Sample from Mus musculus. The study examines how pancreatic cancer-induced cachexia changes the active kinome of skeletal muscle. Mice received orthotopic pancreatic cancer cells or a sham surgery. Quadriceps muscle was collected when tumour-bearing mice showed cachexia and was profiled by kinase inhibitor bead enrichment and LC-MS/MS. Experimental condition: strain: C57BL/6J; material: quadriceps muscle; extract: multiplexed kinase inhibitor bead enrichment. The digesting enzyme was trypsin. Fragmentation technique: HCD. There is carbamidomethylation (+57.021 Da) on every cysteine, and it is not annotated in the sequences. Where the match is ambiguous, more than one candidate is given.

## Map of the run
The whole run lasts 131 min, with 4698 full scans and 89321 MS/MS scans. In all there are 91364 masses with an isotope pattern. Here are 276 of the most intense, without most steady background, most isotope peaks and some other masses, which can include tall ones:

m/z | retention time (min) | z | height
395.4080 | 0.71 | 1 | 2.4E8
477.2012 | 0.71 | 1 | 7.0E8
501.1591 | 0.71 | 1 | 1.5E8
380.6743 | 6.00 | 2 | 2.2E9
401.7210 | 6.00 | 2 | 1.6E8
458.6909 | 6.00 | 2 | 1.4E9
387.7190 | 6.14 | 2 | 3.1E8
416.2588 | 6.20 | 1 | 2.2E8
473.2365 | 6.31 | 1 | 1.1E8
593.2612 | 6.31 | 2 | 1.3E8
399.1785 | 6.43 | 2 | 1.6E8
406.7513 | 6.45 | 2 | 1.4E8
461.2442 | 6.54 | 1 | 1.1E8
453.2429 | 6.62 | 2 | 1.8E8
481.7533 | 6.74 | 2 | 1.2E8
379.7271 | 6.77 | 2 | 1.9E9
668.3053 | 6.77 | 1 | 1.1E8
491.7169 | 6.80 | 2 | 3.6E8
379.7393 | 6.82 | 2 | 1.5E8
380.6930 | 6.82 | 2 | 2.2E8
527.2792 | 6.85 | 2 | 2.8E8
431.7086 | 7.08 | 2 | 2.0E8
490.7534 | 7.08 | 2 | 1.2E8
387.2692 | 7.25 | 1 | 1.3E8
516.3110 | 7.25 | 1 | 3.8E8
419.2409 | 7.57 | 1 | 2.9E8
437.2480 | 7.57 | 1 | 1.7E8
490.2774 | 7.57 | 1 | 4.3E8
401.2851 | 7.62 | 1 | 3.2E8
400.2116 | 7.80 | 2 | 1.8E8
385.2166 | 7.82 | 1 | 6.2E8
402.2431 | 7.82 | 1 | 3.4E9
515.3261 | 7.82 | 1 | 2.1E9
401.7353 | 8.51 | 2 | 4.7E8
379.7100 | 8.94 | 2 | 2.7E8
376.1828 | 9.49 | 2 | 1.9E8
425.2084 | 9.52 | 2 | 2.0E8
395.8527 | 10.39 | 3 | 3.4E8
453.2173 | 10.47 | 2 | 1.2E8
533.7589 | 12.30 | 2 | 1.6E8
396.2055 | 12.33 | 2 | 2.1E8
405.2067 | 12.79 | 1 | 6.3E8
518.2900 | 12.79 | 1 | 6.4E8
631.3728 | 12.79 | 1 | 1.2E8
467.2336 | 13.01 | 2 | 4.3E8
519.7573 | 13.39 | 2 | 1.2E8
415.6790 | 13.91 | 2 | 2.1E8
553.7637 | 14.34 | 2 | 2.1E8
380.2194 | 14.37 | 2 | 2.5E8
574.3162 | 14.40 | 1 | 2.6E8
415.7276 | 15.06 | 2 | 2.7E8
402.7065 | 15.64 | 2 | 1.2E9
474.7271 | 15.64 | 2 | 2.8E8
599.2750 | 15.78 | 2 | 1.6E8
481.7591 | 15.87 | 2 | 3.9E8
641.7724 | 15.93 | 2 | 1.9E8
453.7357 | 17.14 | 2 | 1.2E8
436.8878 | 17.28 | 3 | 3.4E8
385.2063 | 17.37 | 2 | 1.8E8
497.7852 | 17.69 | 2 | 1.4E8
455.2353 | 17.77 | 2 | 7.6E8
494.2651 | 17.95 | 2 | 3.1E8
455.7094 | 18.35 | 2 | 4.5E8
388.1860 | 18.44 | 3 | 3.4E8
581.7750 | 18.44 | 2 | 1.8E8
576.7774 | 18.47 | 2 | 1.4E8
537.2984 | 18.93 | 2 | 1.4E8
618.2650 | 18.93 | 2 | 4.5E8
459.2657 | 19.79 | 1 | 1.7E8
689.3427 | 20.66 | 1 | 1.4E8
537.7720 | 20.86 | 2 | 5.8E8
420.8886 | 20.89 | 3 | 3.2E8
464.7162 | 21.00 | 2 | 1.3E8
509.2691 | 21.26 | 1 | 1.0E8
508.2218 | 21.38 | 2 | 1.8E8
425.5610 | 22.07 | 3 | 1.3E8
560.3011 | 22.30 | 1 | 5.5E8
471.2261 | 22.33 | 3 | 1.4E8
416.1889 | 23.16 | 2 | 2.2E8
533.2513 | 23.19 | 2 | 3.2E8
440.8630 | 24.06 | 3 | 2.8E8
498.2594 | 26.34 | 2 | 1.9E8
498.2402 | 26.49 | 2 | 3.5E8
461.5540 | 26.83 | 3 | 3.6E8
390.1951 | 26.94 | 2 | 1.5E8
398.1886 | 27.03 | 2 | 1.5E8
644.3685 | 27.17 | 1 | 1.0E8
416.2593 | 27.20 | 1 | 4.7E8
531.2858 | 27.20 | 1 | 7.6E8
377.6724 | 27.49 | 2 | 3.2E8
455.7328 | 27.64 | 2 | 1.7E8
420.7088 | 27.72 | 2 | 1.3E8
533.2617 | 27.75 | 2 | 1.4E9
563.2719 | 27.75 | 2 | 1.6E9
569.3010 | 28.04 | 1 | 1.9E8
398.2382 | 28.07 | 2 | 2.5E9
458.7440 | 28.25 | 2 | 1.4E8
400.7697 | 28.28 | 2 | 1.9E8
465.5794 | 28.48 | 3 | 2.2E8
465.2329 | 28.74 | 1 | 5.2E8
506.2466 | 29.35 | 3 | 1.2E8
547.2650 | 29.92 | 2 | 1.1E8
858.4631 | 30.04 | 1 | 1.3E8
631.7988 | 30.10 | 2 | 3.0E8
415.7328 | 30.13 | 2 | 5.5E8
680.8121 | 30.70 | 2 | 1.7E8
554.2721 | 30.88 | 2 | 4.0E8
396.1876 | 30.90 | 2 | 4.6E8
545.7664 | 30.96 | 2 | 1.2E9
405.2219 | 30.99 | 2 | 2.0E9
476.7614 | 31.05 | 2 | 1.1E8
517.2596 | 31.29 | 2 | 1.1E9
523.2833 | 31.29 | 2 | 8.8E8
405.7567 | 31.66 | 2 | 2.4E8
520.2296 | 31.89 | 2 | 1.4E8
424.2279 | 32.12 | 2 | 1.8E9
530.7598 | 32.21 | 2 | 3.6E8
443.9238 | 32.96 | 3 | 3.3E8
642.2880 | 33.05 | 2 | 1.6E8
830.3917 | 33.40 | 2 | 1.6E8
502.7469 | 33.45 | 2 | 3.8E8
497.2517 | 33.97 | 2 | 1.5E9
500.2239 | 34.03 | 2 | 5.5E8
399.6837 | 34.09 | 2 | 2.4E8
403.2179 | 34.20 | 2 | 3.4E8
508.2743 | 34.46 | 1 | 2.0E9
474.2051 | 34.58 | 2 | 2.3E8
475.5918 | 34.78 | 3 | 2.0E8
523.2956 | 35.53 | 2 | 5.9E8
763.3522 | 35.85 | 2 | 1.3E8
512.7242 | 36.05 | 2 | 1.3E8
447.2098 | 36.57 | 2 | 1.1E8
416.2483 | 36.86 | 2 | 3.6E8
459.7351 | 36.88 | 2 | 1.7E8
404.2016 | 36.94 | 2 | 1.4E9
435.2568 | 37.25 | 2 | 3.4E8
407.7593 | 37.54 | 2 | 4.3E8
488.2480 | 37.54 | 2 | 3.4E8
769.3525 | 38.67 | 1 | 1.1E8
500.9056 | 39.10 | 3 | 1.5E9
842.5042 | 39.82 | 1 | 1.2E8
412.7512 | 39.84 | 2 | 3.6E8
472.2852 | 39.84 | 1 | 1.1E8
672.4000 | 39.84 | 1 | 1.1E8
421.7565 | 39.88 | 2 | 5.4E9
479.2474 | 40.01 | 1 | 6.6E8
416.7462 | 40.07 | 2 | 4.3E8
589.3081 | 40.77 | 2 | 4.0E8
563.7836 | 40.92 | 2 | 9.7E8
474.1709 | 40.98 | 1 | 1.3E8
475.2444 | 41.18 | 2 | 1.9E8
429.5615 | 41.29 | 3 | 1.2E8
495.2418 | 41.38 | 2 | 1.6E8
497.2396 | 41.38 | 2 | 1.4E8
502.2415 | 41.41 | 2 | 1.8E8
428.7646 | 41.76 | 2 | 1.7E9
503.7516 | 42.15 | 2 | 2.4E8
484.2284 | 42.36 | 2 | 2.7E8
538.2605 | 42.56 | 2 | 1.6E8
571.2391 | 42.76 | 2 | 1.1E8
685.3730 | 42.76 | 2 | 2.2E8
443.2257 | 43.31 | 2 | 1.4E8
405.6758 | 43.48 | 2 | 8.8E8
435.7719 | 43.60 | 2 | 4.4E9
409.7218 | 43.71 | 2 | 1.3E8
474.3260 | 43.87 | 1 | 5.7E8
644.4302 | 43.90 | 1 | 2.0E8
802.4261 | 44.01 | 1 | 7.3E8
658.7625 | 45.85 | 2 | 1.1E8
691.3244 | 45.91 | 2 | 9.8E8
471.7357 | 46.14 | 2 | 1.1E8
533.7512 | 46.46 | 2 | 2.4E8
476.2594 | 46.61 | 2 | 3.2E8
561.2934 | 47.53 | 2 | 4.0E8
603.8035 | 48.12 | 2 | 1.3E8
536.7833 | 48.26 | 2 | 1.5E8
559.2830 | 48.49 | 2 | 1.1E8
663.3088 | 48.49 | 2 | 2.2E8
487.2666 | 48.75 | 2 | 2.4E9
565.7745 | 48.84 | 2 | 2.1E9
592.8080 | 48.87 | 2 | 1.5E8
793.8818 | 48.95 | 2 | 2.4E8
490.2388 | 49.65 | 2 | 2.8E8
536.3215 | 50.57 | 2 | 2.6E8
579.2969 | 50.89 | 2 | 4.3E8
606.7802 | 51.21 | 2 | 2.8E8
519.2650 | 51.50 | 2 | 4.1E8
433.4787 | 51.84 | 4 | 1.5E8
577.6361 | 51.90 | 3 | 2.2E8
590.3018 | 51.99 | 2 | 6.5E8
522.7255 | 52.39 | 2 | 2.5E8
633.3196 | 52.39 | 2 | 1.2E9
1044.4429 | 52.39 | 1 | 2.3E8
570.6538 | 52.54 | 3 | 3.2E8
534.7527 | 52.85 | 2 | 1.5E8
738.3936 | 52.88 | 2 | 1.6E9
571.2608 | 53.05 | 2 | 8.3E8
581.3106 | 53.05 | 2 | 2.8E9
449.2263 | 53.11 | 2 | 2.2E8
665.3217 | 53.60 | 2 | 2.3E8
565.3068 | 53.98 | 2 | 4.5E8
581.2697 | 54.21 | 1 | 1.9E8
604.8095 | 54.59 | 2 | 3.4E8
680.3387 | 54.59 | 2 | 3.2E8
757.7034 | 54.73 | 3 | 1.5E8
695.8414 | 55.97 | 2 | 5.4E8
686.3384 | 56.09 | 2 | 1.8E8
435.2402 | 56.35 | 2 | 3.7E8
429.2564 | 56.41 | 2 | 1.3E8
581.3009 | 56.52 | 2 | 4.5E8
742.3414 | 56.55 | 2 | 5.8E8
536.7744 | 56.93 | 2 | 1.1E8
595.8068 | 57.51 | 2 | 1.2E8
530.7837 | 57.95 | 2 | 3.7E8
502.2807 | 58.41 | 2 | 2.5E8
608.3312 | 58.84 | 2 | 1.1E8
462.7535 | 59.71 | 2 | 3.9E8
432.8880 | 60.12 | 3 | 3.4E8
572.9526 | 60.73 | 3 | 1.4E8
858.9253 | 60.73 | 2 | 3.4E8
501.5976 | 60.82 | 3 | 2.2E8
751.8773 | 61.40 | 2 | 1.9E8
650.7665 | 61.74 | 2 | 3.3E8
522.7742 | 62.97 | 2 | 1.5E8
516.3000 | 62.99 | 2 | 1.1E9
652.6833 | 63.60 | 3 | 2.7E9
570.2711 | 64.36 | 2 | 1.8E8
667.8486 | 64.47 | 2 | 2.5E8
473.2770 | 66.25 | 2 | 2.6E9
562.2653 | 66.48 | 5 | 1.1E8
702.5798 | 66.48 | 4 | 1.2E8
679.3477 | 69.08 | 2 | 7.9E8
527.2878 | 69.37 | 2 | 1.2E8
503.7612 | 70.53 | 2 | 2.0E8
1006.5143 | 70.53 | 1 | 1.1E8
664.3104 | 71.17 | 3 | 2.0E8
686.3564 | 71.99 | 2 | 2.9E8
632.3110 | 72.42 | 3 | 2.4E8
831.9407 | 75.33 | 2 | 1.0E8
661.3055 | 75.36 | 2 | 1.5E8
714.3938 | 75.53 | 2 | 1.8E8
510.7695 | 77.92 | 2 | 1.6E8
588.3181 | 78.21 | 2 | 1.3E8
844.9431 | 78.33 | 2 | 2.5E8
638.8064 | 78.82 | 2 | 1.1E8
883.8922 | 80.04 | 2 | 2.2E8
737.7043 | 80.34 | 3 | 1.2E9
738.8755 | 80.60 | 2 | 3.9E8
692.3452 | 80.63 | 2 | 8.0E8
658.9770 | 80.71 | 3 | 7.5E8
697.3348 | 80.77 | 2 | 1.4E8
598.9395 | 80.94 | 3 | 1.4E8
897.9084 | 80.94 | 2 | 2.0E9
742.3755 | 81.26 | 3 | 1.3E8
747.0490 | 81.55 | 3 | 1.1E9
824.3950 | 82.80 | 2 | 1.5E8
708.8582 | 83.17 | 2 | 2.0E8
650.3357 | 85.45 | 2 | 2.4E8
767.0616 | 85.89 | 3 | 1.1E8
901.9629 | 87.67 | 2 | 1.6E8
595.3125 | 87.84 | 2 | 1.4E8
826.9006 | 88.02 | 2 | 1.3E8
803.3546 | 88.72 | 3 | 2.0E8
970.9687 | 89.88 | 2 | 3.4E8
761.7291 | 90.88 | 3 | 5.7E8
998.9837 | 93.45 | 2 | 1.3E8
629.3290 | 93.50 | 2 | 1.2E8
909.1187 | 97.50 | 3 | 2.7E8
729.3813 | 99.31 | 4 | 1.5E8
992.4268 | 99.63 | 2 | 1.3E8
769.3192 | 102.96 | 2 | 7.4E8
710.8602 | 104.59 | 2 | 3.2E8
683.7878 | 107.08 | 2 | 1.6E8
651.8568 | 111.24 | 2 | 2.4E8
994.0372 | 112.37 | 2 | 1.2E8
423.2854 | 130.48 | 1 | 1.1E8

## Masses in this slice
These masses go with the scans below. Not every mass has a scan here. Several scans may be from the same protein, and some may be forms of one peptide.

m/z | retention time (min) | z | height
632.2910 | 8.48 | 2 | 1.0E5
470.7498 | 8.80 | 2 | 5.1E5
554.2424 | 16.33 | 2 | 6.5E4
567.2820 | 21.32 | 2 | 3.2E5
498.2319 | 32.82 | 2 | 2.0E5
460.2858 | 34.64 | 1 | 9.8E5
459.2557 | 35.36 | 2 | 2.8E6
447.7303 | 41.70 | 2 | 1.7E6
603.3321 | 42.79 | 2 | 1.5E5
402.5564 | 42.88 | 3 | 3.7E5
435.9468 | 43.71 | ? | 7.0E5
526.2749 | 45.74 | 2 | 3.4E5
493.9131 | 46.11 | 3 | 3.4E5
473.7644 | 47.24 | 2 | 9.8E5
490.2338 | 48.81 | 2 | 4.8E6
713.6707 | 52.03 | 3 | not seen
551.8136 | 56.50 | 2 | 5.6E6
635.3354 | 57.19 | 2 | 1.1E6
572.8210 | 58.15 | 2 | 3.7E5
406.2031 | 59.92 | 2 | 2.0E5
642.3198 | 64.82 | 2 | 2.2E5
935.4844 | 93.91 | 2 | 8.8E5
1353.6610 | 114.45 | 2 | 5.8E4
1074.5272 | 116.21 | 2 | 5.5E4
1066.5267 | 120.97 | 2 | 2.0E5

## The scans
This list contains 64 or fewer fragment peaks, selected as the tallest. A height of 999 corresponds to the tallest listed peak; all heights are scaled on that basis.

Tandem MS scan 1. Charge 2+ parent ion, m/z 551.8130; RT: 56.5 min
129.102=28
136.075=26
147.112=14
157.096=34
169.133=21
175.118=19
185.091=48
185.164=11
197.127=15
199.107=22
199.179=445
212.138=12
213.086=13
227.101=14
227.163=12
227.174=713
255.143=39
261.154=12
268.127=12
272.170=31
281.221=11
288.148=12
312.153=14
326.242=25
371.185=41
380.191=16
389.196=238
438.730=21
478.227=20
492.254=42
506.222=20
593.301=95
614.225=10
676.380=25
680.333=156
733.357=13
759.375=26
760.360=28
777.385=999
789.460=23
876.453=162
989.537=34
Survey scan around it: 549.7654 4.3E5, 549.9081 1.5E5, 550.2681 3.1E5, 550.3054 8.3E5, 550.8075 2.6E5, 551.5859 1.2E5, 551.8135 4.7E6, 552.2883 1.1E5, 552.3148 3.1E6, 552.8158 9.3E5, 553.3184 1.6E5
Marked peaks: 136.075: imm Y, 157.096: PS-CO internal, 169.133: VP-CO internal, 175.118: y1, 185.091: PS internal, 197.127: VP internal, 199.179: a2, 227.174: b2, 255.143: y2-NH3, 272.170: y2, 288.148: y5-H2O^2, 326.242: b3, 380.191: y7-H2O^2, 389.196: y7^2, 438.730: y8^2, 492.254: y4, 506.222: PSTGY internal, 593.301: y5, 680.333: y6, 759.375: y7-H2O, 760.360: y7-NH3, 777.385: y7, 876.453: y8, 989.537: y9
Rank 1: ILVPSTGYPR
ID confidence: almost certain, 99%
Close rivals: nothing close

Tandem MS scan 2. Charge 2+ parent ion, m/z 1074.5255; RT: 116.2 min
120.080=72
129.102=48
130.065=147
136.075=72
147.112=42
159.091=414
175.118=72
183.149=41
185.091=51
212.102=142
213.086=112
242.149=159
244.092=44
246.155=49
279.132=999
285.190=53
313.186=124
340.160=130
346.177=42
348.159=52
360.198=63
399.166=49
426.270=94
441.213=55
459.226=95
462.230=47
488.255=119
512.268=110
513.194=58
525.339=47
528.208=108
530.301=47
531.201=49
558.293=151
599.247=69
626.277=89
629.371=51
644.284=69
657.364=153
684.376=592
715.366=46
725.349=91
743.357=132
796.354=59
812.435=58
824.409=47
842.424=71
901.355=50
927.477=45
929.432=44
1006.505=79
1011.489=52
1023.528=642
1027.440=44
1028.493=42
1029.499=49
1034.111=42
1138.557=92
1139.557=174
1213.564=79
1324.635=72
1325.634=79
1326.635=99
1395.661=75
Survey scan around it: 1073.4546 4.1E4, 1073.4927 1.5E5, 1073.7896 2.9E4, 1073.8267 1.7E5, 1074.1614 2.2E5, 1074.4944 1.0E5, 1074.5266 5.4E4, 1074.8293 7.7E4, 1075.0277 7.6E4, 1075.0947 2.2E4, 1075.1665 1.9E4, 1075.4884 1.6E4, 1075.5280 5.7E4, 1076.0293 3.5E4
Marked peaks: 136.075: imm Y, 244.092: DAG internal, 279.132: y2, 346.177: M(ox)VV internal, 348.159: TM(ox)V internal, 459.226: PLTM(ox) internal, 513.194: b5-H2O, 531.201: b5, 558.293: PLTM(ox)V internal, 626.277: b6-H2O, 644.284: b6, 657.364: PLTM(ox)VV internal, 725.349: y6, 743.357: b7, 824.409: b8-H2O, 842.424: b8, 1028.493: b10, 1029.499: b10 13C, 1213.564: b12
Rank 1: TADQDLVVDAGQPLTM(ox)VVPY
ID confidence: more likely than not, 65%
Close rivals: TADQDLVVDAGQP(ox)LTMVVPY (less likely, 25%)
Too few site-determining ions to place the modification firmly.

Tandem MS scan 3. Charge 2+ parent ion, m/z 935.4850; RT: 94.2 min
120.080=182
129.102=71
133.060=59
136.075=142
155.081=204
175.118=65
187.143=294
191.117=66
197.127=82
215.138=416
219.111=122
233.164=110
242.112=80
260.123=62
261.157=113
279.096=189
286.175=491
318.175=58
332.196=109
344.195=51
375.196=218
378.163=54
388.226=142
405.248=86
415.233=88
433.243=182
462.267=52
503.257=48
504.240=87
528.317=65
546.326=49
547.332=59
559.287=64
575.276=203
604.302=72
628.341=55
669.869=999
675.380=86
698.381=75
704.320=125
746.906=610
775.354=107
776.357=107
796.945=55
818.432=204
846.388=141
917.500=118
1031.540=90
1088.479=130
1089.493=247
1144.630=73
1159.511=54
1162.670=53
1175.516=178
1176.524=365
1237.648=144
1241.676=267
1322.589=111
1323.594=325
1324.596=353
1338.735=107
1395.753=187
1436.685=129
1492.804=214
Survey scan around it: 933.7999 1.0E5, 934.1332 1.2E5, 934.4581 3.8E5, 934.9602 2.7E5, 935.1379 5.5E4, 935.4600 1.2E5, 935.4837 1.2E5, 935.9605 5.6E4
Marked peaks: 136.075: imm Y, 175.118: y1, 279.096: b2, 378.163: b3, 388.226: y3, 462.267: PGPPL internal, 503.257: y4, 604.302: y5, 669.869: y12^2, 698.381: y13^2, 746.906: y14^2, 818.432: y7, 917.500: y8, 1031.540: y9, 1144.630: y10, 1241.676: y11, 1338.735: y12, 1395.753: y13, 1492.804: y14
Rank 1: YDVPGPPLNVTITDVNR
ID confidence: almost certain, 99%
Close rivals: nothing close

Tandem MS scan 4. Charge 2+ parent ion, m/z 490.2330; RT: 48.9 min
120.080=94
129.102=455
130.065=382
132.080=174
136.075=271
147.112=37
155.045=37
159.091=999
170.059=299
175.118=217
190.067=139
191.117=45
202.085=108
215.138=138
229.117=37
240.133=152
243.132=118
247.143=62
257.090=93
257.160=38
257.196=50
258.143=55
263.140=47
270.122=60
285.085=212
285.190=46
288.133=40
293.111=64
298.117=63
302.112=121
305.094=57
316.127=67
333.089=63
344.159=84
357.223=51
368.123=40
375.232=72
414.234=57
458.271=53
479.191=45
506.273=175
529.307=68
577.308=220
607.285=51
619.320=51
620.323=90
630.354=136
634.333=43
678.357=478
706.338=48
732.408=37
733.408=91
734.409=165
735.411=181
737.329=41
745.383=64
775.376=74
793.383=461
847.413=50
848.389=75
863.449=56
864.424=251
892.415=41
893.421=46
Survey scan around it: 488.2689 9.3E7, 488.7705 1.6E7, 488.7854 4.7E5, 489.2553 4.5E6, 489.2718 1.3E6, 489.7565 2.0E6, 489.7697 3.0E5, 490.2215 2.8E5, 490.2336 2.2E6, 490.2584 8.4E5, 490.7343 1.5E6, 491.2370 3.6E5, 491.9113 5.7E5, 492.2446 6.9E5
Marked peaks: 159.091: imm W, 175.118: y1, 257.160: y2-NH3, 302.112: b2, 357.223: y3-H2O, 375.232: y3, 506.273: y4, 577.308: y5, 678.357: y6, 775.376: y7-H2O, 793.383: y7
Rank 1: WDTAMTVR
ID confidence: almost certain, 99%
Close rivals: nothing close

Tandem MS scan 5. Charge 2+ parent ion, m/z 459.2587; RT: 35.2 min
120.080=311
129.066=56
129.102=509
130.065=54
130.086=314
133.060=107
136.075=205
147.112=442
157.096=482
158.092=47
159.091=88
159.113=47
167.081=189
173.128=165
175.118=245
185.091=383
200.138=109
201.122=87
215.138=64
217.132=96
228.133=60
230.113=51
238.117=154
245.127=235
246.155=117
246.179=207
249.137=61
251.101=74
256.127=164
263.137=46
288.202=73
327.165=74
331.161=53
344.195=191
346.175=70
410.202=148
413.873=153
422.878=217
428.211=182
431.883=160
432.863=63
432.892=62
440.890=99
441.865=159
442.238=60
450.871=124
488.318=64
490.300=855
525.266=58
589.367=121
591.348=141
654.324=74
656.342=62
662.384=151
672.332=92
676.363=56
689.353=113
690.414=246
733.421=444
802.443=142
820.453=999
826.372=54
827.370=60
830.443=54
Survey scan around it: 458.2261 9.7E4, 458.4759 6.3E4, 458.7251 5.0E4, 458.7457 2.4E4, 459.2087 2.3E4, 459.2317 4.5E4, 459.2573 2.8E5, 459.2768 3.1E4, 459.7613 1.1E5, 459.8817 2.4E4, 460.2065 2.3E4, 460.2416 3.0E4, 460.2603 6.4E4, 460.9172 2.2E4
Marked peaks: 120.080: imm F, 129.102: y1-H2O, 130.086: y1-NH3, 147.112: y1, 157.096: a2, 167.081: b2-H2O, 185.091: b2, 217.132: PF-CO internal, 228.133: a3, 230.113: SAA internal, 238.117: b3-H2O, 245.127: PF internal, 246.179: y2, 256.127: b3, 327.165: b4, 331.161: SAAT internal, 344.195: PFV internal, 346.175: TPF internal, 410.202: b5-H2O, 428.211: b5, 490.300: y4, 525.266: b6, 591.348: y5, 654.324: b7-H2O, 662.384: y6, 672.332: b7, 733.421: y7, 802.443: y8-H2O, 820.453: y8
Rank 1: PSAATPFVK
ID confidence: almost certain, 99%
Close rivals: nothing close

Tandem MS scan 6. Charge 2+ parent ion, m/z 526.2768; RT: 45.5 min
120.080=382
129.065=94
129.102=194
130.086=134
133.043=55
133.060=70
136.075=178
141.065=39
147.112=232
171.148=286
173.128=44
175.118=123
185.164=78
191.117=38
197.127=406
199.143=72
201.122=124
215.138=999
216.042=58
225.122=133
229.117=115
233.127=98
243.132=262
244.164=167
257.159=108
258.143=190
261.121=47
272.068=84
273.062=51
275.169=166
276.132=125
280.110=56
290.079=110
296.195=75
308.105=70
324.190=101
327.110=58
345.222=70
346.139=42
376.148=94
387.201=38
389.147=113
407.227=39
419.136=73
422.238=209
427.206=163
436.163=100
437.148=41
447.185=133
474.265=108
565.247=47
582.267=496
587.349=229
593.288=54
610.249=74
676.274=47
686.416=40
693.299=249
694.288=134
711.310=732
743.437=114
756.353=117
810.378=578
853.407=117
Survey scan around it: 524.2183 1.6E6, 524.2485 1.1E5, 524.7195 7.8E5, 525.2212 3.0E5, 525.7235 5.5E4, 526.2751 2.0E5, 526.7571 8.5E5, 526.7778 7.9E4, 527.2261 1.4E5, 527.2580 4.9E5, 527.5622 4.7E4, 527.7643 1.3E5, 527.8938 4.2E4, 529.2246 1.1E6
Marked peaks: 129.102: y1-H2O, 130.086: y1-NH3, 136.075: imm Y, 147.112: y1, 171.148: a2, 199.143: b2, 244.164: y2, 296.195: b3, 407.227: y3, 427.206: y7^2, 593.288: y5, 756.353: y6, 853.407: y7
Rank 1: VVPYDAYPK
ID confidence: highly likely, 85%
Close rivals: nothing close

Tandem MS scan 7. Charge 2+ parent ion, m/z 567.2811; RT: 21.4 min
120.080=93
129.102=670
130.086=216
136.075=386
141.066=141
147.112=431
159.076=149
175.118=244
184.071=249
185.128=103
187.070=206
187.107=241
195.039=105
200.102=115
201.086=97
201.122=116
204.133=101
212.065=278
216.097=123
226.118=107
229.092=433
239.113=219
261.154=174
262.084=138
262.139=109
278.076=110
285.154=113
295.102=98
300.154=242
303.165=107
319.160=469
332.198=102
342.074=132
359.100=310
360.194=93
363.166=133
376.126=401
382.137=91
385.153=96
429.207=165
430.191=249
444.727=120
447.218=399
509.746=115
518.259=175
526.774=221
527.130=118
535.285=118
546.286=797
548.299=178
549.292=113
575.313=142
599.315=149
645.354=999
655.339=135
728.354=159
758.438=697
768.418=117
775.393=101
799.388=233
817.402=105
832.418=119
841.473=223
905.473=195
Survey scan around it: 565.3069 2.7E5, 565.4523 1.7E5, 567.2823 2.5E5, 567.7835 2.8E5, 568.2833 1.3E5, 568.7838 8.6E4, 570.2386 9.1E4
Marked peaks: 129.102: y1-H2O, 130.086: y1-NH3, 147.112: y1, 212.065: b2-NH3, 229.092: b2, 262.084: NM(ox) internal, 262.139: y2, 285.154: VQG internal, 319.160: y3, 359.100: b3-NH3, 360.194: M(ox)IV internal, 376.126: b3, 429.207: y4-H2O, 430.191: y4-NH3, 444.727: y8-NH3^2, 447.218: y4, 535.285: precursor-CH4SO^2, 546.286: y5, 645.354: y6, 758.438: y7, 841.473: y8-CH4SO, 905.473: y8
Rank 1: NNM(ox)IVVQGDK
ID confidence: almost certain, 99%
Close rivals: nothing close

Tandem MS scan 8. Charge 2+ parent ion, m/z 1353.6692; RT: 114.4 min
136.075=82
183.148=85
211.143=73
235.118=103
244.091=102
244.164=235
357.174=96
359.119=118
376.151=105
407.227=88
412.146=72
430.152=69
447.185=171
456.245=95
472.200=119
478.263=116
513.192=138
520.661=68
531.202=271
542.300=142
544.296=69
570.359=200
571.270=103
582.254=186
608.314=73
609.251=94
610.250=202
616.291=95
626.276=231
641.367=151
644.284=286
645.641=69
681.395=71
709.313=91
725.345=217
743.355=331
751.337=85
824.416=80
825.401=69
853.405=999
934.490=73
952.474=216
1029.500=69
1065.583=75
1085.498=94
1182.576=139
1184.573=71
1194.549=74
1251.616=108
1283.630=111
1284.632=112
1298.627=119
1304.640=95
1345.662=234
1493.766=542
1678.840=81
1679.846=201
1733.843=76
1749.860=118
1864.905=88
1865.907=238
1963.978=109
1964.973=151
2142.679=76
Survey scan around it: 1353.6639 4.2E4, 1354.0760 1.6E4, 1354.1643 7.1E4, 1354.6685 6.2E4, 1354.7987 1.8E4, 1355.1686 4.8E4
Compared with scan 6, this peptide measures about 1654.78 Da heavier. Shared peaks include that scan's y2, y3 and y7.
Marked peaks: 136.075: imm Y, 183.148: PL-CO internal, 211.143: PL internal, 244.091: DQ internal, 244.164: y2, 357.174: QDL internal, 359.119: DQD internal, 376.151: PYD internal, 407.227: y3, 430.152: ADQD internal, 447.185: PYDA internal, 456.245: QDLV internal, 472.200: DQDL internal, 478.263: y4, 513.192: b5-H2O, 531.202: b5, 542.300: PLTMV internal, 610.250: PYDAY internal, 616.291: a6, 626.276: b6-H2O, 641.367: PLTMVV internal, 644.284: b6, 725.345: b7-H2O, 743.355: b7, 824.416: b8-H2O, 825.401: b8-NH3, 853.405: y7, 952.474: y8, 1085.498: b11, 1182.576: y10, 1283.630: y11, 1284.632: y11 13C, 1493.766: y13, 1678.840: y15, 1864.905: y17, 1963.978: y18, 1964.973: y18 13C
Rank 1: TADQDLVVDAGQPLTMVVPYDAYPK
ID confidence: almost certain, 99%
Close rivals: nothing close

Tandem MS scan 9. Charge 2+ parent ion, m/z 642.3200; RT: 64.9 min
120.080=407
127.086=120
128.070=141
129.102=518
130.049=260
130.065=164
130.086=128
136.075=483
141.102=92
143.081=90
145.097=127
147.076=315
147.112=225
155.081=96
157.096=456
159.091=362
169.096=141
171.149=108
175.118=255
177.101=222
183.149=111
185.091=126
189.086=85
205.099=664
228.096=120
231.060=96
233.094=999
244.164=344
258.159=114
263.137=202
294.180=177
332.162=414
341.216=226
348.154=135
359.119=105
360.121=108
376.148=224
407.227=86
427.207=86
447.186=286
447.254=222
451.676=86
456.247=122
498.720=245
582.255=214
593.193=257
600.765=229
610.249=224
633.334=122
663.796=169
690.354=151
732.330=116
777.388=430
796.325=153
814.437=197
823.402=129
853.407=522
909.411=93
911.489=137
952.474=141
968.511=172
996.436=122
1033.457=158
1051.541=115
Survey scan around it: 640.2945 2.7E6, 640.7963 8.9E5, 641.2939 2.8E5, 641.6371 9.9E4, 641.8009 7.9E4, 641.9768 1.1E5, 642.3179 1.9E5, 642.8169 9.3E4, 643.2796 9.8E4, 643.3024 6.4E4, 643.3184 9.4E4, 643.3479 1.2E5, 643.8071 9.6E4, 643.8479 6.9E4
Compared with scan 6, this peptide measures about 232.09 Da heavier. Recurring here: that scan's y1, y2, y3, y7 and y7^2.
Marked peaks: 129.102: y1-H2O, 130.086: y1-NH3, 136.075: imm Y, 147.112: y1, 205.099: a2, 233.094: b2, 244.164: y2, 332.162: b3, 376.148: PYD internal, 407.227: y3, 427.207: y7^2, 447.186: PYDA internal, 610.249: PYDAY internal, 853.407: y7, 952.474: y8, 1051.541: y9
Rank 1: TMVVPYDAYPK
ID confidence: almost certain, 99%
Close rivals: nothing close

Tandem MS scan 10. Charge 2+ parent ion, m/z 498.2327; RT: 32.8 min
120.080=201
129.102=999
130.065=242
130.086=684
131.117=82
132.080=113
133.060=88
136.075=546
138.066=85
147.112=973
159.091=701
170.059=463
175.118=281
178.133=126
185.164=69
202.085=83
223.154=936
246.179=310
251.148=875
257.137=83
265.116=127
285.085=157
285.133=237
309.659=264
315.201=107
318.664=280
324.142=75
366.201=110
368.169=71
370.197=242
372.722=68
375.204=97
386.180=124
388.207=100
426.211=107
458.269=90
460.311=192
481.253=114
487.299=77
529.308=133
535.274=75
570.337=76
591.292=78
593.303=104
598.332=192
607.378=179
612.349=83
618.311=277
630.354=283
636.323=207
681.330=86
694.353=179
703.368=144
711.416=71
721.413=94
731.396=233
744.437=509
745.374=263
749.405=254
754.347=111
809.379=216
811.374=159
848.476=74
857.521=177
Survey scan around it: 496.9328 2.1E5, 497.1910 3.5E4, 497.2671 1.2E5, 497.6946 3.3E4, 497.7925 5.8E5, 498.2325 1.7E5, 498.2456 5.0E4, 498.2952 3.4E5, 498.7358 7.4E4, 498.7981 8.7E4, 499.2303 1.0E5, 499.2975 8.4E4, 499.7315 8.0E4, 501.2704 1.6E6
Relative to scan 4, the neutral mass is about 16.00 Da heavier. Shared peaks include that scan's y1. Shifted by that mass: scan 4's y5 to 593.303, y6 to 694.353, y7 to 809.379.
Marked peaks: 159.091: imm W, 175.118: y1, 458.269: y4-CH4SO, 529.308: y5-CH4SO, 593.303: y5, 630.354: y6-CH4SO, 694.353: y6, 809.379: y7
Rank 1: WDTAM(ox)TVR
ID confidence: highly likely, 90%
Close rivals: nothing close
Probable co-eluting peptide: HLHFTLVK (2+), giving 147.112: y1, 246.179: y2, 251.148: b2, 388.207: b3, 460.311: y4, 535.274: b4, 607.378: y5, 636.323: b5, 744.437: y6, 749.405: b6, 848.476: b7, 857.521: y7

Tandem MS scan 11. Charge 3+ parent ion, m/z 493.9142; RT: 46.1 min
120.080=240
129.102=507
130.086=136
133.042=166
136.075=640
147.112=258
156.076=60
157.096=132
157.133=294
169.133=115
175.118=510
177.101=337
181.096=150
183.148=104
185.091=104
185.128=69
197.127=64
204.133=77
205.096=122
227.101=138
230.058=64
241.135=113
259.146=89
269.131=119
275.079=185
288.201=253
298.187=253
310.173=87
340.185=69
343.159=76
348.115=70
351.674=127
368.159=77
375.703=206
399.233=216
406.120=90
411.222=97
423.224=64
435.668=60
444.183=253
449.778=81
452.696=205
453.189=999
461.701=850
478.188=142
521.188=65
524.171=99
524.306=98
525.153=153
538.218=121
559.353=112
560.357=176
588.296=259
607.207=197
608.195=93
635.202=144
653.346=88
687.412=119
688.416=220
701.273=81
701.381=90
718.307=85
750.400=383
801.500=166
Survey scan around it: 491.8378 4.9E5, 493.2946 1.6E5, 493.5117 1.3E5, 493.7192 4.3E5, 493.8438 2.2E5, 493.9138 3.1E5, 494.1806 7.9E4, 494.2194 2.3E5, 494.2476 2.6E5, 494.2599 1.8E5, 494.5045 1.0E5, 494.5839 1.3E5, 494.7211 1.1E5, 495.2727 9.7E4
Marked peaks: 129.102: y1-H2O, 130.086: y1-NH3, 133.042: a1, 136.075: imm Y, 147.112: y1, 275.079: b2, 310.173: y2, 340.185: PEL internal, 375.703: y6^2, 406.120: b3, 411.222: y3, 423.224: PVPE internal, 524.306: y4, 653.346: y5, 750.400: y6
Rank 1: CNMKPVPELTYK
ID confidence: almost certain, 99%
Close rivals: nothing close

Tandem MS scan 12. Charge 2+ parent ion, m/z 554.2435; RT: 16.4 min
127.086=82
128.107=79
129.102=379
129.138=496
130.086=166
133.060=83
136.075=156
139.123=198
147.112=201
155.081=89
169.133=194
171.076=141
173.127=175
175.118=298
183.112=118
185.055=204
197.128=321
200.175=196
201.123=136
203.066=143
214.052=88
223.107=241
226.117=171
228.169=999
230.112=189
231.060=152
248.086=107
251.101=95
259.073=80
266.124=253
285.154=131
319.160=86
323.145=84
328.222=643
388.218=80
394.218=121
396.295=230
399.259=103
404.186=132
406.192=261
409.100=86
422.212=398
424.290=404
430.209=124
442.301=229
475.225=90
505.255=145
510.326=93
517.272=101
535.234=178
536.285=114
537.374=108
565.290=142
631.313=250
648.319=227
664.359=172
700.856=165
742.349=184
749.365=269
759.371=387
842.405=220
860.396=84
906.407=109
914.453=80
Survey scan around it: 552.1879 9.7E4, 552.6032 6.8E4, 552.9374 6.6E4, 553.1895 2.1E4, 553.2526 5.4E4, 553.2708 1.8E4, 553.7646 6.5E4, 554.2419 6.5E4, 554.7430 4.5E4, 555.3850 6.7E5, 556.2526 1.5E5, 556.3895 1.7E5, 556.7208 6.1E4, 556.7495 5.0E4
Marked peaks: 129.102: y1-H2O, 130.086: y1-NH3, 147.112: y1, 203.066: a2, 231.060: b2, 319.160: y3, 406.192: y4, 430.209: y8-H2O^2, 535.234: y5, 648.319: y6, 749.365: y7, 860.396: y8-NH3
Rank 1: DDQTLESGDK
ID confidence: almost certain, 99%
Close rivals: nothing close
Probable co-eluting peptide: VTM(ox)QNLNDR (2+), giving 175.118: y1, 201.123: b2, 404.186: y3, 517.272: y4, 631.313: y5, 759.371: y6, 906.407: y7

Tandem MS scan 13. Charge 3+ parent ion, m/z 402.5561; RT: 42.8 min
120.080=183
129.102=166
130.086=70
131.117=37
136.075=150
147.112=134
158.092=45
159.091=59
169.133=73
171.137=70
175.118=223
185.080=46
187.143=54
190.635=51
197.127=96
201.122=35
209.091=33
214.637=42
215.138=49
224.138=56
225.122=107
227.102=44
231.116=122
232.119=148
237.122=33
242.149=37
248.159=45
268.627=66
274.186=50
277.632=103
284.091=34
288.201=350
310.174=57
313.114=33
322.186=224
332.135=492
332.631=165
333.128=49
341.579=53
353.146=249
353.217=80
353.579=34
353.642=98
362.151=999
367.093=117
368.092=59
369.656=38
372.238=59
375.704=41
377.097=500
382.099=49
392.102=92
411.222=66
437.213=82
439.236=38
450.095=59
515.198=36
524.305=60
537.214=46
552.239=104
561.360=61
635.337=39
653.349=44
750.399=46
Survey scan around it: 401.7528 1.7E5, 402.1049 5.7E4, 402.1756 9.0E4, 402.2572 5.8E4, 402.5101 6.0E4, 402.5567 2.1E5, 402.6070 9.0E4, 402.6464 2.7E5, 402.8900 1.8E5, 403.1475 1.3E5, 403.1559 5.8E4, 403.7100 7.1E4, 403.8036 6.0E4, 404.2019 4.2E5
Compared with scan 11, this peptide measures about 274.07 Da lighter. Recurring here: that scan's y1, y2, y3, y4, y5, y6 and y6^2.
Marked peaks: 129.102: y1-H2O, 130.086: y1-NH3, 136.075: imm Y, 147.112: y1, 310.174: y2, 375.704: y6^2, 411.222: y3, 439.236: b4-NH3, 524.305: y4, 635.337: y5-H2O, 653.349: y5, 750.399: y6
Rank 1: MKPVPELTYK
ID confidence: highly likely, 90%
Close rivals: nothing close

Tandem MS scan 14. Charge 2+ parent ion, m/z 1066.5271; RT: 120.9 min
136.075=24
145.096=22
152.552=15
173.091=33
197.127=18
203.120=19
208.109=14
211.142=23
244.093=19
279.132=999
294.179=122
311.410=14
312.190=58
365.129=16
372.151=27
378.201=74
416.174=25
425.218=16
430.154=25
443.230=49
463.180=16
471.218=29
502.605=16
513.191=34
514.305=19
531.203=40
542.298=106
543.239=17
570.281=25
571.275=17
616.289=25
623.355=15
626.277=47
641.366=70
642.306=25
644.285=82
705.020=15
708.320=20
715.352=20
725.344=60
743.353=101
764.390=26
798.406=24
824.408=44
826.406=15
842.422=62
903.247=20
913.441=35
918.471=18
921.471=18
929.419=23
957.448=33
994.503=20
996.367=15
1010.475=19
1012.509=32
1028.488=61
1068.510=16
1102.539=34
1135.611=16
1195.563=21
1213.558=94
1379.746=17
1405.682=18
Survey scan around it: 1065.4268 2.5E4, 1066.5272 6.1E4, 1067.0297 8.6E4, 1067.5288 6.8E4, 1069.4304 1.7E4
Relative to scan 8, this peptide measures about 574.28 Da lighter. Recurring here: that scan's b5, b6 and b7.
Marked peaks: 136.075: imm Y, 145.096: a2, 173.091: b2, 197.127: VP internal, 211.142: PL internal, 244.093: DQ internal, 279.132: y2, 294.179: PLT-H2O internal, 312.190: PLT internal, 372.151: DAGQ internal, 378.201: y3, 416.174: b4, 430.154: ADQD internal, 443.230: PLTM internal, 513.191: b5-H2O, 531.203: b5, 542.298: PLTMV internal, 616.289: a6, 626.277: b6-H2O, 641.366: PLTMVV internal, 644.285: b6, 725.344: b7-H2O, 743.353: b7, 824.408: b8-H2O, 842.422: b8, 957.448: b9, 1010.475: b10-H2O, 1028.488: b10, 1195.563: b12-H2O, 1213.558: b12, 1405.682: b14-H2O
Rank 1: TADQDLVVDAGQPLTMVVPY
ID confidence: almost certain, 99%
Close rivals: nothing close

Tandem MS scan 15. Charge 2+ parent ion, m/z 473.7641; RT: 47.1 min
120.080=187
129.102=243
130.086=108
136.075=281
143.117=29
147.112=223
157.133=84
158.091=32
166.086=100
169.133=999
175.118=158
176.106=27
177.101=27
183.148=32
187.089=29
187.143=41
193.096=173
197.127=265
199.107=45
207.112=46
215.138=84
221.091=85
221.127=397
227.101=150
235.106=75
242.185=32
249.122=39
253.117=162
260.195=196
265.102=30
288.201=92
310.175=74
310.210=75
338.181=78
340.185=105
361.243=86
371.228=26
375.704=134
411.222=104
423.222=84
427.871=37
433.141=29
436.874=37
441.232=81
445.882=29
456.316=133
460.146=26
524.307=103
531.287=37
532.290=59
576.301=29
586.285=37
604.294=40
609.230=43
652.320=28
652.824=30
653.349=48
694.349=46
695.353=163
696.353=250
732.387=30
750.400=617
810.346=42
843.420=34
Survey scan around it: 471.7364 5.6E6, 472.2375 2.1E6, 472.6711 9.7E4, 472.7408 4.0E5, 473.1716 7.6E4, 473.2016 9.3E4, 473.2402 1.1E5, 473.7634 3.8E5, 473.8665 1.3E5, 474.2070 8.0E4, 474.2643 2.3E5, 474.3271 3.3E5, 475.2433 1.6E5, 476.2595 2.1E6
Compared with scan 13, this peptide measures about 259.13 Da lighter. Recurring here: that scan's y1, y2, y3, y4, y5, y6 and y6^2.
Marked peaks: 129.102: y1-H2O, 130.086: y1-NH3, 136.075: imm Y, 147.112: y1, 169.133: a2, 187.143: LT-CO internal, 197.127: b2, 199.107: PE-CO internal, 215.138: LT internal, 227.101: PE internal, 310.175: y2, 340.185: PEL internal, 375.704: y6^2, 411.222: y3, 423.222: b4, 441.232: PELT internal, 524.307: y4, 604.294: PELTY internal, 653.349: y5, 732.387: y6-H2O, 750.400: y6
Rank 1: PVPELTYK
ID confidence: almost certain, 99%
Close rivals: nothing close

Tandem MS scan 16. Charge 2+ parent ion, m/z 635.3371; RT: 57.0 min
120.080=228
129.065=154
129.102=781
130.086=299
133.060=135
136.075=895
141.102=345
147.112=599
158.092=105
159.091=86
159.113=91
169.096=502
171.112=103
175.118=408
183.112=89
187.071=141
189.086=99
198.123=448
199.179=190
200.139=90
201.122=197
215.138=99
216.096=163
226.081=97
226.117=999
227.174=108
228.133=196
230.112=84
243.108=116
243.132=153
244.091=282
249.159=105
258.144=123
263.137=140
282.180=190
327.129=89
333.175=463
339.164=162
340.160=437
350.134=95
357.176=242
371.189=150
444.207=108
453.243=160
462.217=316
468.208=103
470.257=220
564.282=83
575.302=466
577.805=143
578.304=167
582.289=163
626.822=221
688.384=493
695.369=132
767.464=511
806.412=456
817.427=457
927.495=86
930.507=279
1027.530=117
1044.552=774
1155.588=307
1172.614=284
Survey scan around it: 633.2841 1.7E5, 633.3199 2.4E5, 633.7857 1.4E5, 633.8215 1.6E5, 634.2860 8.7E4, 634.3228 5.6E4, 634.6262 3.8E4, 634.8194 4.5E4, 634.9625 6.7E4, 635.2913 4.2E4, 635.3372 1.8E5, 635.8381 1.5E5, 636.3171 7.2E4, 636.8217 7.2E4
Marked peaks: 129.102: y1-H2O, 130.086: y1-NH3, 147.112: y1, 187.071: EG internal, 198.123: a2, 199.179: IL-CO internal, 200.139: NL-CO internal, 215.138: LE-CO internal, 226.117: b2, 227.174: IL internal, 228.133: NL internal, 243.108: QN internal, 243.132: LE internal, 258.144: y2-H2O, 333.175: y3, 339.164: NLE-H2O internal, 340.160: b3, 357.176: NLE internal, 444.207: y4-H2O, 453.243: b4, 462.217: y4, 470.257: NLEI internal, 575.302: y5, 577.805: y10-H2O^2, 578.304: y10-H2O^2 13C, 582.289: b5, 626.822: precursor-NH3^2, 688.384: y6, 695.369: b6, 817.427: y7, 930.507: y8, 1027.530: y9-NH3, 1044.552: y9, 1155.588: y10-NH3, 1172.614: y10
Rank 1: PQNLEILEGEK
ID confidence: almost certain, 99%
Close rivals: nothing close

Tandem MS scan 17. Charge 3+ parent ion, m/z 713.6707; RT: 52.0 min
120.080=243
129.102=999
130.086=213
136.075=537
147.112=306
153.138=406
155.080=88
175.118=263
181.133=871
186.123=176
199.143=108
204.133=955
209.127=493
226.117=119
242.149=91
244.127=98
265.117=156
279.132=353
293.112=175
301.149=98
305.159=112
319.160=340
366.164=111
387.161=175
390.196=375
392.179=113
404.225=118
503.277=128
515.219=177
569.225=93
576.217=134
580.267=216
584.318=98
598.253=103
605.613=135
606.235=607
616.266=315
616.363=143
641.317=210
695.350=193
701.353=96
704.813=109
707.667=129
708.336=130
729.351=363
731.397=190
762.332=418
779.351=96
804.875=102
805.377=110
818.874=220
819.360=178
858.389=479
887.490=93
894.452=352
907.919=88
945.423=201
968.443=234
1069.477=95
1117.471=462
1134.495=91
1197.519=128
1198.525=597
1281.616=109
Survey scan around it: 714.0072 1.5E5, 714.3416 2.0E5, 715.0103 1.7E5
Marked peaks: 129.102: y1-H2O, 130.086: y1-NH3, 136.075: imm Y, 147.112: y1, 186.123: y2-H2O, 204.133: y2, 244.127: DK internal, 301.149: y3-H2O, 319.160: y3, 387.161: b3, 390.196: y4, 392.179: YDI internal, 503.277: y5, 515.219: b4, 598.253: b5-H2O, 616.266: b5, 616.363: y6, 641.317: y12^2, 701.353: a6, 704.813: b12^2, 707.667: precursor-H2O^3, 729.351: b6, 731.397: y7, 762.332: b13^2, 818.874: b14^2, 858.389: b7, 894.452: y8, 945.423: b8, 968.443: b17^2, 1117.471: b10, 1281.616: y12
Rank 1: RDDQTLESGDKYDIIADGK
ID confidence: almost certain, 99%
Close rivals: nothing close

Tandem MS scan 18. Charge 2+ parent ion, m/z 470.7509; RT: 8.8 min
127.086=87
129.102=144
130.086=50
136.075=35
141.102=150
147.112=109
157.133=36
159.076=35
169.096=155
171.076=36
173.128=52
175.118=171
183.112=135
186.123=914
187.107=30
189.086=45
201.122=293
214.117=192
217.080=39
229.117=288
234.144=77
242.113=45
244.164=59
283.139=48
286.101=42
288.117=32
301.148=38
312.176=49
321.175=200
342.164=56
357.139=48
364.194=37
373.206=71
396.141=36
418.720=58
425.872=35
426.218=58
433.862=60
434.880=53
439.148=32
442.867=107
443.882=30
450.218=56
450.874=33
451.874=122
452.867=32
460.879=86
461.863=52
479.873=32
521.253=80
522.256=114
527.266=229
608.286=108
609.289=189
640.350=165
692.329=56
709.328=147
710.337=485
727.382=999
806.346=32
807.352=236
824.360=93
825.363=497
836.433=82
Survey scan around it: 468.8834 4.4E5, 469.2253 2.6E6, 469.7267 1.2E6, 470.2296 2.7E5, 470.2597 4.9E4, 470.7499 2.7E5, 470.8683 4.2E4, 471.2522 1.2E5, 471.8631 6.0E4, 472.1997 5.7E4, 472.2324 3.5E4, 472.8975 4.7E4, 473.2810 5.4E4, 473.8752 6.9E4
Marked peaks: 175.118: y1, 186.123: a2, 214.117: b2, 283.139: b3-H2O, 301.148: b3, 312.176: y2, 364.194: y6^2, 426.218: y3, 527.266: y4, 640.350: y5, 727.382: y6
Rank 1: NVSLTNHR
ID confidence: almost certain, 99%
Close rivals: nothing close

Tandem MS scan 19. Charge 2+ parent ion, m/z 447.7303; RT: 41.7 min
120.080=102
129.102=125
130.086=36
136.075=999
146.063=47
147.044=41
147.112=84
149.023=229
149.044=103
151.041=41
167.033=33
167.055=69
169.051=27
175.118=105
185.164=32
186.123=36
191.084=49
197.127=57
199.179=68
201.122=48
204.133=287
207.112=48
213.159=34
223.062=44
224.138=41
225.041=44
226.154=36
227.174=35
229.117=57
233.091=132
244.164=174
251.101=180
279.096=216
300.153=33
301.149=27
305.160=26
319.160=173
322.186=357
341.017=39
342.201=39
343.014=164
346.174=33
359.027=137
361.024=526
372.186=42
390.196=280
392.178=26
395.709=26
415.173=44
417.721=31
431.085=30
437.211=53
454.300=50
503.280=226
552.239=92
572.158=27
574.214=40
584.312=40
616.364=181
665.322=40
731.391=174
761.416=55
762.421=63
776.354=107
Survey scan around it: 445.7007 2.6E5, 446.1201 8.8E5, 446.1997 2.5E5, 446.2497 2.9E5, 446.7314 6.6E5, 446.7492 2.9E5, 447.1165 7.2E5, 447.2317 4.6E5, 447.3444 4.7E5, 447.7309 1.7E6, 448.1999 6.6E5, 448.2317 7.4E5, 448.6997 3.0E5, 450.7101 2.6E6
Against scan 17, the neutral mass is about 1244.54 Da lighter. Shared peaks include scan 17's y1, y2, y3, y4, y5, y6 and y7.
Marked peaks: 129.102: y1-H2O, 130.086: y1-NH3, 136.075: imm Y, 147.112: y1, 186.123: y2-H2O, 199.179: II-CO internal, 201.122: DI-CO internal, 204.133: y2, 227.174: II internal, 229.117: DI internal, 251.101: a2, 279.096: b2, 300.153: IAD internal, 301.149: y3-H2O, 319.160: y3, 342.201: DII internal, 372.186: y4-H2O, 390.196: y4, 392.178: b3, 503.280: y5, 616.364: y6, 731.391: y7
Rank 1: YDIIADGK
ID confidence: almost certain, 99%
Close rivals: nothing close

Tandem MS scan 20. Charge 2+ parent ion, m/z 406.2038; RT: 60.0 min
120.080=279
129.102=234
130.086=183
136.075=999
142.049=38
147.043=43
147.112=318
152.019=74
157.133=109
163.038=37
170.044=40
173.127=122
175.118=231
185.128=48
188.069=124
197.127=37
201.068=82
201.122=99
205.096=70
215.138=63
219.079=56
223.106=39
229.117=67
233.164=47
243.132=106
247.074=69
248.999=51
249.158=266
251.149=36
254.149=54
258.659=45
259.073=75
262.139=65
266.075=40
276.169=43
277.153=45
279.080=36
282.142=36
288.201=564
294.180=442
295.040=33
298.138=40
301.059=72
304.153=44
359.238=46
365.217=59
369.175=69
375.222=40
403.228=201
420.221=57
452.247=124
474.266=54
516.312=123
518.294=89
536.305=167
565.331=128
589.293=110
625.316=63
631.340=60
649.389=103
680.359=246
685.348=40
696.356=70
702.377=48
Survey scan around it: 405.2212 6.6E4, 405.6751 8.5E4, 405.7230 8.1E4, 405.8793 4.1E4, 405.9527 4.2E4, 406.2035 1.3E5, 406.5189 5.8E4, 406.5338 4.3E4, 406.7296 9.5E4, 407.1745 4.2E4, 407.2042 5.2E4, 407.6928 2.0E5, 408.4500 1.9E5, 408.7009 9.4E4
Marked peaks: 120.080: imm F, 129.102: y1-H2O, 130.086: y1-NH3, 147.112: y1, 219.079: a2, 247.074: b2, 276.169: y2-H2O, 277.153: y2-NH3, 294.180: y2, 365.217: y3, 452.247: y4, 565.331: y5, 680.359: y6
Rank 1: MDLSAFK
ID confidence: almost certain, 99%
Close rivals: nothing close

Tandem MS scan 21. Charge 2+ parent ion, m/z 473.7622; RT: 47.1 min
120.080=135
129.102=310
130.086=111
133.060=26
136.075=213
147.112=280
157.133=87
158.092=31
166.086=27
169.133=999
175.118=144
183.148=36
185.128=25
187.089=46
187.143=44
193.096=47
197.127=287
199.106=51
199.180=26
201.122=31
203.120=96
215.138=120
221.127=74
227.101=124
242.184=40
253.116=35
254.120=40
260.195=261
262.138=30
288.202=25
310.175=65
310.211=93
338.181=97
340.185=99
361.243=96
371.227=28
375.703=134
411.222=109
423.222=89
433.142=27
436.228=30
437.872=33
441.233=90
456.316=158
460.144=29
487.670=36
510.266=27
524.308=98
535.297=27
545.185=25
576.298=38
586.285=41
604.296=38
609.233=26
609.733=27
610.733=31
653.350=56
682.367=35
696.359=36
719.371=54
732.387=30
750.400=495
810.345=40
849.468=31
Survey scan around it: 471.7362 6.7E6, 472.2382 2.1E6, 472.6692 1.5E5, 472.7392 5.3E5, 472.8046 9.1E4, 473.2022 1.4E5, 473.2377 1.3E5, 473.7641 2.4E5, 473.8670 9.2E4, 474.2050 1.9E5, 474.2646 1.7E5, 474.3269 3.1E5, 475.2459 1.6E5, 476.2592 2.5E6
The same precursor as scan 15 and at about the same time. Shared peaks include that scan's b4, y1, y2, y3, y4, y5, y6 and y6^2.
Marked peaks: 129.102: y1-H2O, 130.086: y1-NH3, 136.075: imm Y, 147.112: y1, 169.133: a2, 187.143: LT-CO internal, 197.127: b2, 199.106: PE-CO internal, 215.138: LT internal, 227.101: PE internal, 310.175: y2, 340.185: PEL internal, 375.703: y6^2, 411.222: y3, 423.222: b4, 441.233: PELT internal, 524.308: y4, 604.296: PELTY internal, 653.350: y5, 732.387: y6-H2O, 750.400: y6, 849.468: y7
Rank 1: PVPELTYK
ID confidence: almost certain, 99%
Close rivals: nothing close

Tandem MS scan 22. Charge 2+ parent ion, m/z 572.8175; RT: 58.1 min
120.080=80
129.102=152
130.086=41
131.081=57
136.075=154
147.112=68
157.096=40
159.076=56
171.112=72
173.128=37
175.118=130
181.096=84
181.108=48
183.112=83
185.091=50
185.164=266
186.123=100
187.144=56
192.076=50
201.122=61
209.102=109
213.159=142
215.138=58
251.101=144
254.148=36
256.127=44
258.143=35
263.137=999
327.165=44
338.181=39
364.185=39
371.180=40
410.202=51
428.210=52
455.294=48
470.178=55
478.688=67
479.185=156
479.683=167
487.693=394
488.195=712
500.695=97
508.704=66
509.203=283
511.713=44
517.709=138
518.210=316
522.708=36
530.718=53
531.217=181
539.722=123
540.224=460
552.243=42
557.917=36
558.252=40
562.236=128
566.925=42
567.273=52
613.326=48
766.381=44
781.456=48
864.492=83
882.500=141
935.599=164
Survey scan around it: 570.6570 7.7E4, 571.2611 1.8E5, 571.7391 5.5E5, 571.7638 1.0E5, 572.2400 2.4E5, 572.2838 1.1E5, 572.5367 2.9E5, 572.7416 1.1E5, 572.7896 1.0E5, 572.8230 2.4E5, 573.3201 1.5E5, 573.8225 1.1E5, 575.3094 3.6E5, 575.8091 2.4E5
Marked peaks: 120.080: imm F, 171.112: b2, 263.137: y2, 364.185: y3, 455.294: b5, 781.456: b9, 864.492: b10-H2O, 882.500: b10
Rank 1: IGVGKPSAATPF
ID confidence: about even, 55%
Close rivals: nothing close

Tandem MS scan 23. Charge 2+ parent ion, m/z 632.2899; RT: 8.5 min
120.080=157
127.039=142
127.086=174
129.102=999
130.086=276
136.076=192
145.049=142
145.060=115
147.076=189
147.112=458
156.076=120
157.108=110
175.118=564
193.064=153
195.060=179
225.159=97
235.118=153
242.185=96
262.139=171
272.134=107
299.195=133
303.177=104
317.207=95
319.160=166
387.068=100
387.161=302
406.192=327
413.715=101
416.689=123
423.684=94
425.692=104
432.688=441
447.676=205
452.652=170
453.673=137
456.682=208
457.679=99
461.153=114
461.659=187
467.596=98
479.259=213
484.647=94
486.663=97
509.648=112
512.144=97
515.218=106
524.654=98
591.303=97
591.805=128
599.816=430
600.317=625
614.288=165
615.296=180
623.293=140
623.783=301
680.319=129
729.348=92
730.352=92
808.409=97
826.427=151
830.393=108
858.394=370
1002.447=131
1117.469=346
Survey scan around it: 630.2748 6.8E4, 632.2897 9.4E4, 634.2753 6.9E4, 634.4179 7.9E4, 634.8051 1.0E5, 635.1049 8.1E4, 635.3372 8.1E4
Relative to scan 12, this peptide measures about 156.09 Da heavier. Shared peaks include that scan's y1, y3 and y4. Shifted by that mass: that scan's b2 to 387.161 (b3 here).
Marked peaks: 129.102: y1-H2O, 130.086: y1-NH3, 147.112: y1, 262.139: y2, 272.134: b2, 319.160: y3, 387.161: b3, 406.192: y4, 515.218: b4, 623.293: precursor-H2O^2, 623.783: precursor-NH3^2, 729.348: b6, 830.393: a7, 858.394: b7, 1002.447: b9, 1117.469: b10
Rank 1: RDDQTLESGDK
ID confidence: almost certain, 99%
Close rivals: nothing close

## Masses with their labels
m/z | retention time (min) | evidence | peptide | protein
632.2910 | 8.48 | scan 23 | RDDQTLESGDK | Ttn
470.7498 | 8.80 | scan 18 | NVSLTNHR | Ttn
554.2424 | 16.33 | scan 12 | DDQTLESGDK | Ttn
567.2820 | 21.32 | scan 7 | NNM(ox)IVVQGDK | Ttn
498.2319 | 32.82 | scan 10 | WDTAM(ox)TVR | Ttn
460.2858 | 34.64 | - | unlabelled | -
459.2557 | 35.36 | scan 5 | PSAATPFVK | Ttn
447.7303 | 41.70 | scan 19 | YDIIADGK | Ttn
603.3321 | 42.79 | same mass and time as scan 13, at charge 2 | MKPVPELTYK | Ttn
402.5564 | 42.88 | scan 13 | MKPVPELTYK | Ttn
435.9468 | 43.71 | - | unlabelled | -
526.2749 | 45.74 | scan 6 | VVPYDAYPK | Ttn
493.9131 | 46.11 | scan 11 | CNMKPVPELTYK | Ttn
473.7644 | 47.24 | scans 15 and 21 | PVPELTYK | Ttn
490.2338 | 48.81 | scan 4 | WDTAMTVR | Ttn
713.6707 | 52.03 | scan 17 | RDDQTLESGDKYDIIADGK | Ttn
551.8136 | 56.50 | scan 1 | ILVPSTGYPR | Ttn
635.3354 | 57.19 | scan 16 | PQNLEILEGEK | Ttn
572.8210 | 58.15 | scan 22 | IGVGKPSAATPF (uncertain) | Ttn, if the peptide is right
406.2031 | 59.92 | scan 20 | MDLSAFK | Ttn
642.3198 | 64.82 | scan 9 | TMVVPYDAYPK | Ttn
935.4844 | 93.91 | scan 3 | YDVPGPPLNVTITDVNR | Ttn
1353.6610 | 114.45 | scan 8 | TADQDLVVDAGQPLTMVVPYDAYPK | Ttn
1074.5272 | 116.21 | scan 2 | TADQDLVVDAGQPLTM(ox)VVPY (site uncertain) | Ttn
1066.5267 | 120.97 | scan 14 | TADQDLVVDAGQPLTMVVPY | Ttn

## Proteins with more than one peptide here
- Scans 1, 2, 3, 4, 5, 6, 7, 8, 9, 10, 11, 12, 13, 14, 15, 16, 17, 18, 19, 20, 21 and 23: 19 peptides of Titin (Ttn, A2ASS6). These scans cover residues 14347-14357, 14375-14393, 14499-14506, 14736-14745, 14793-14817, 14977-14993, 15026-15033, 15065-15073, 15130-15141, 15184-15190 and 15203-15212 of its 35213 residues. Scan 22 may belong here too.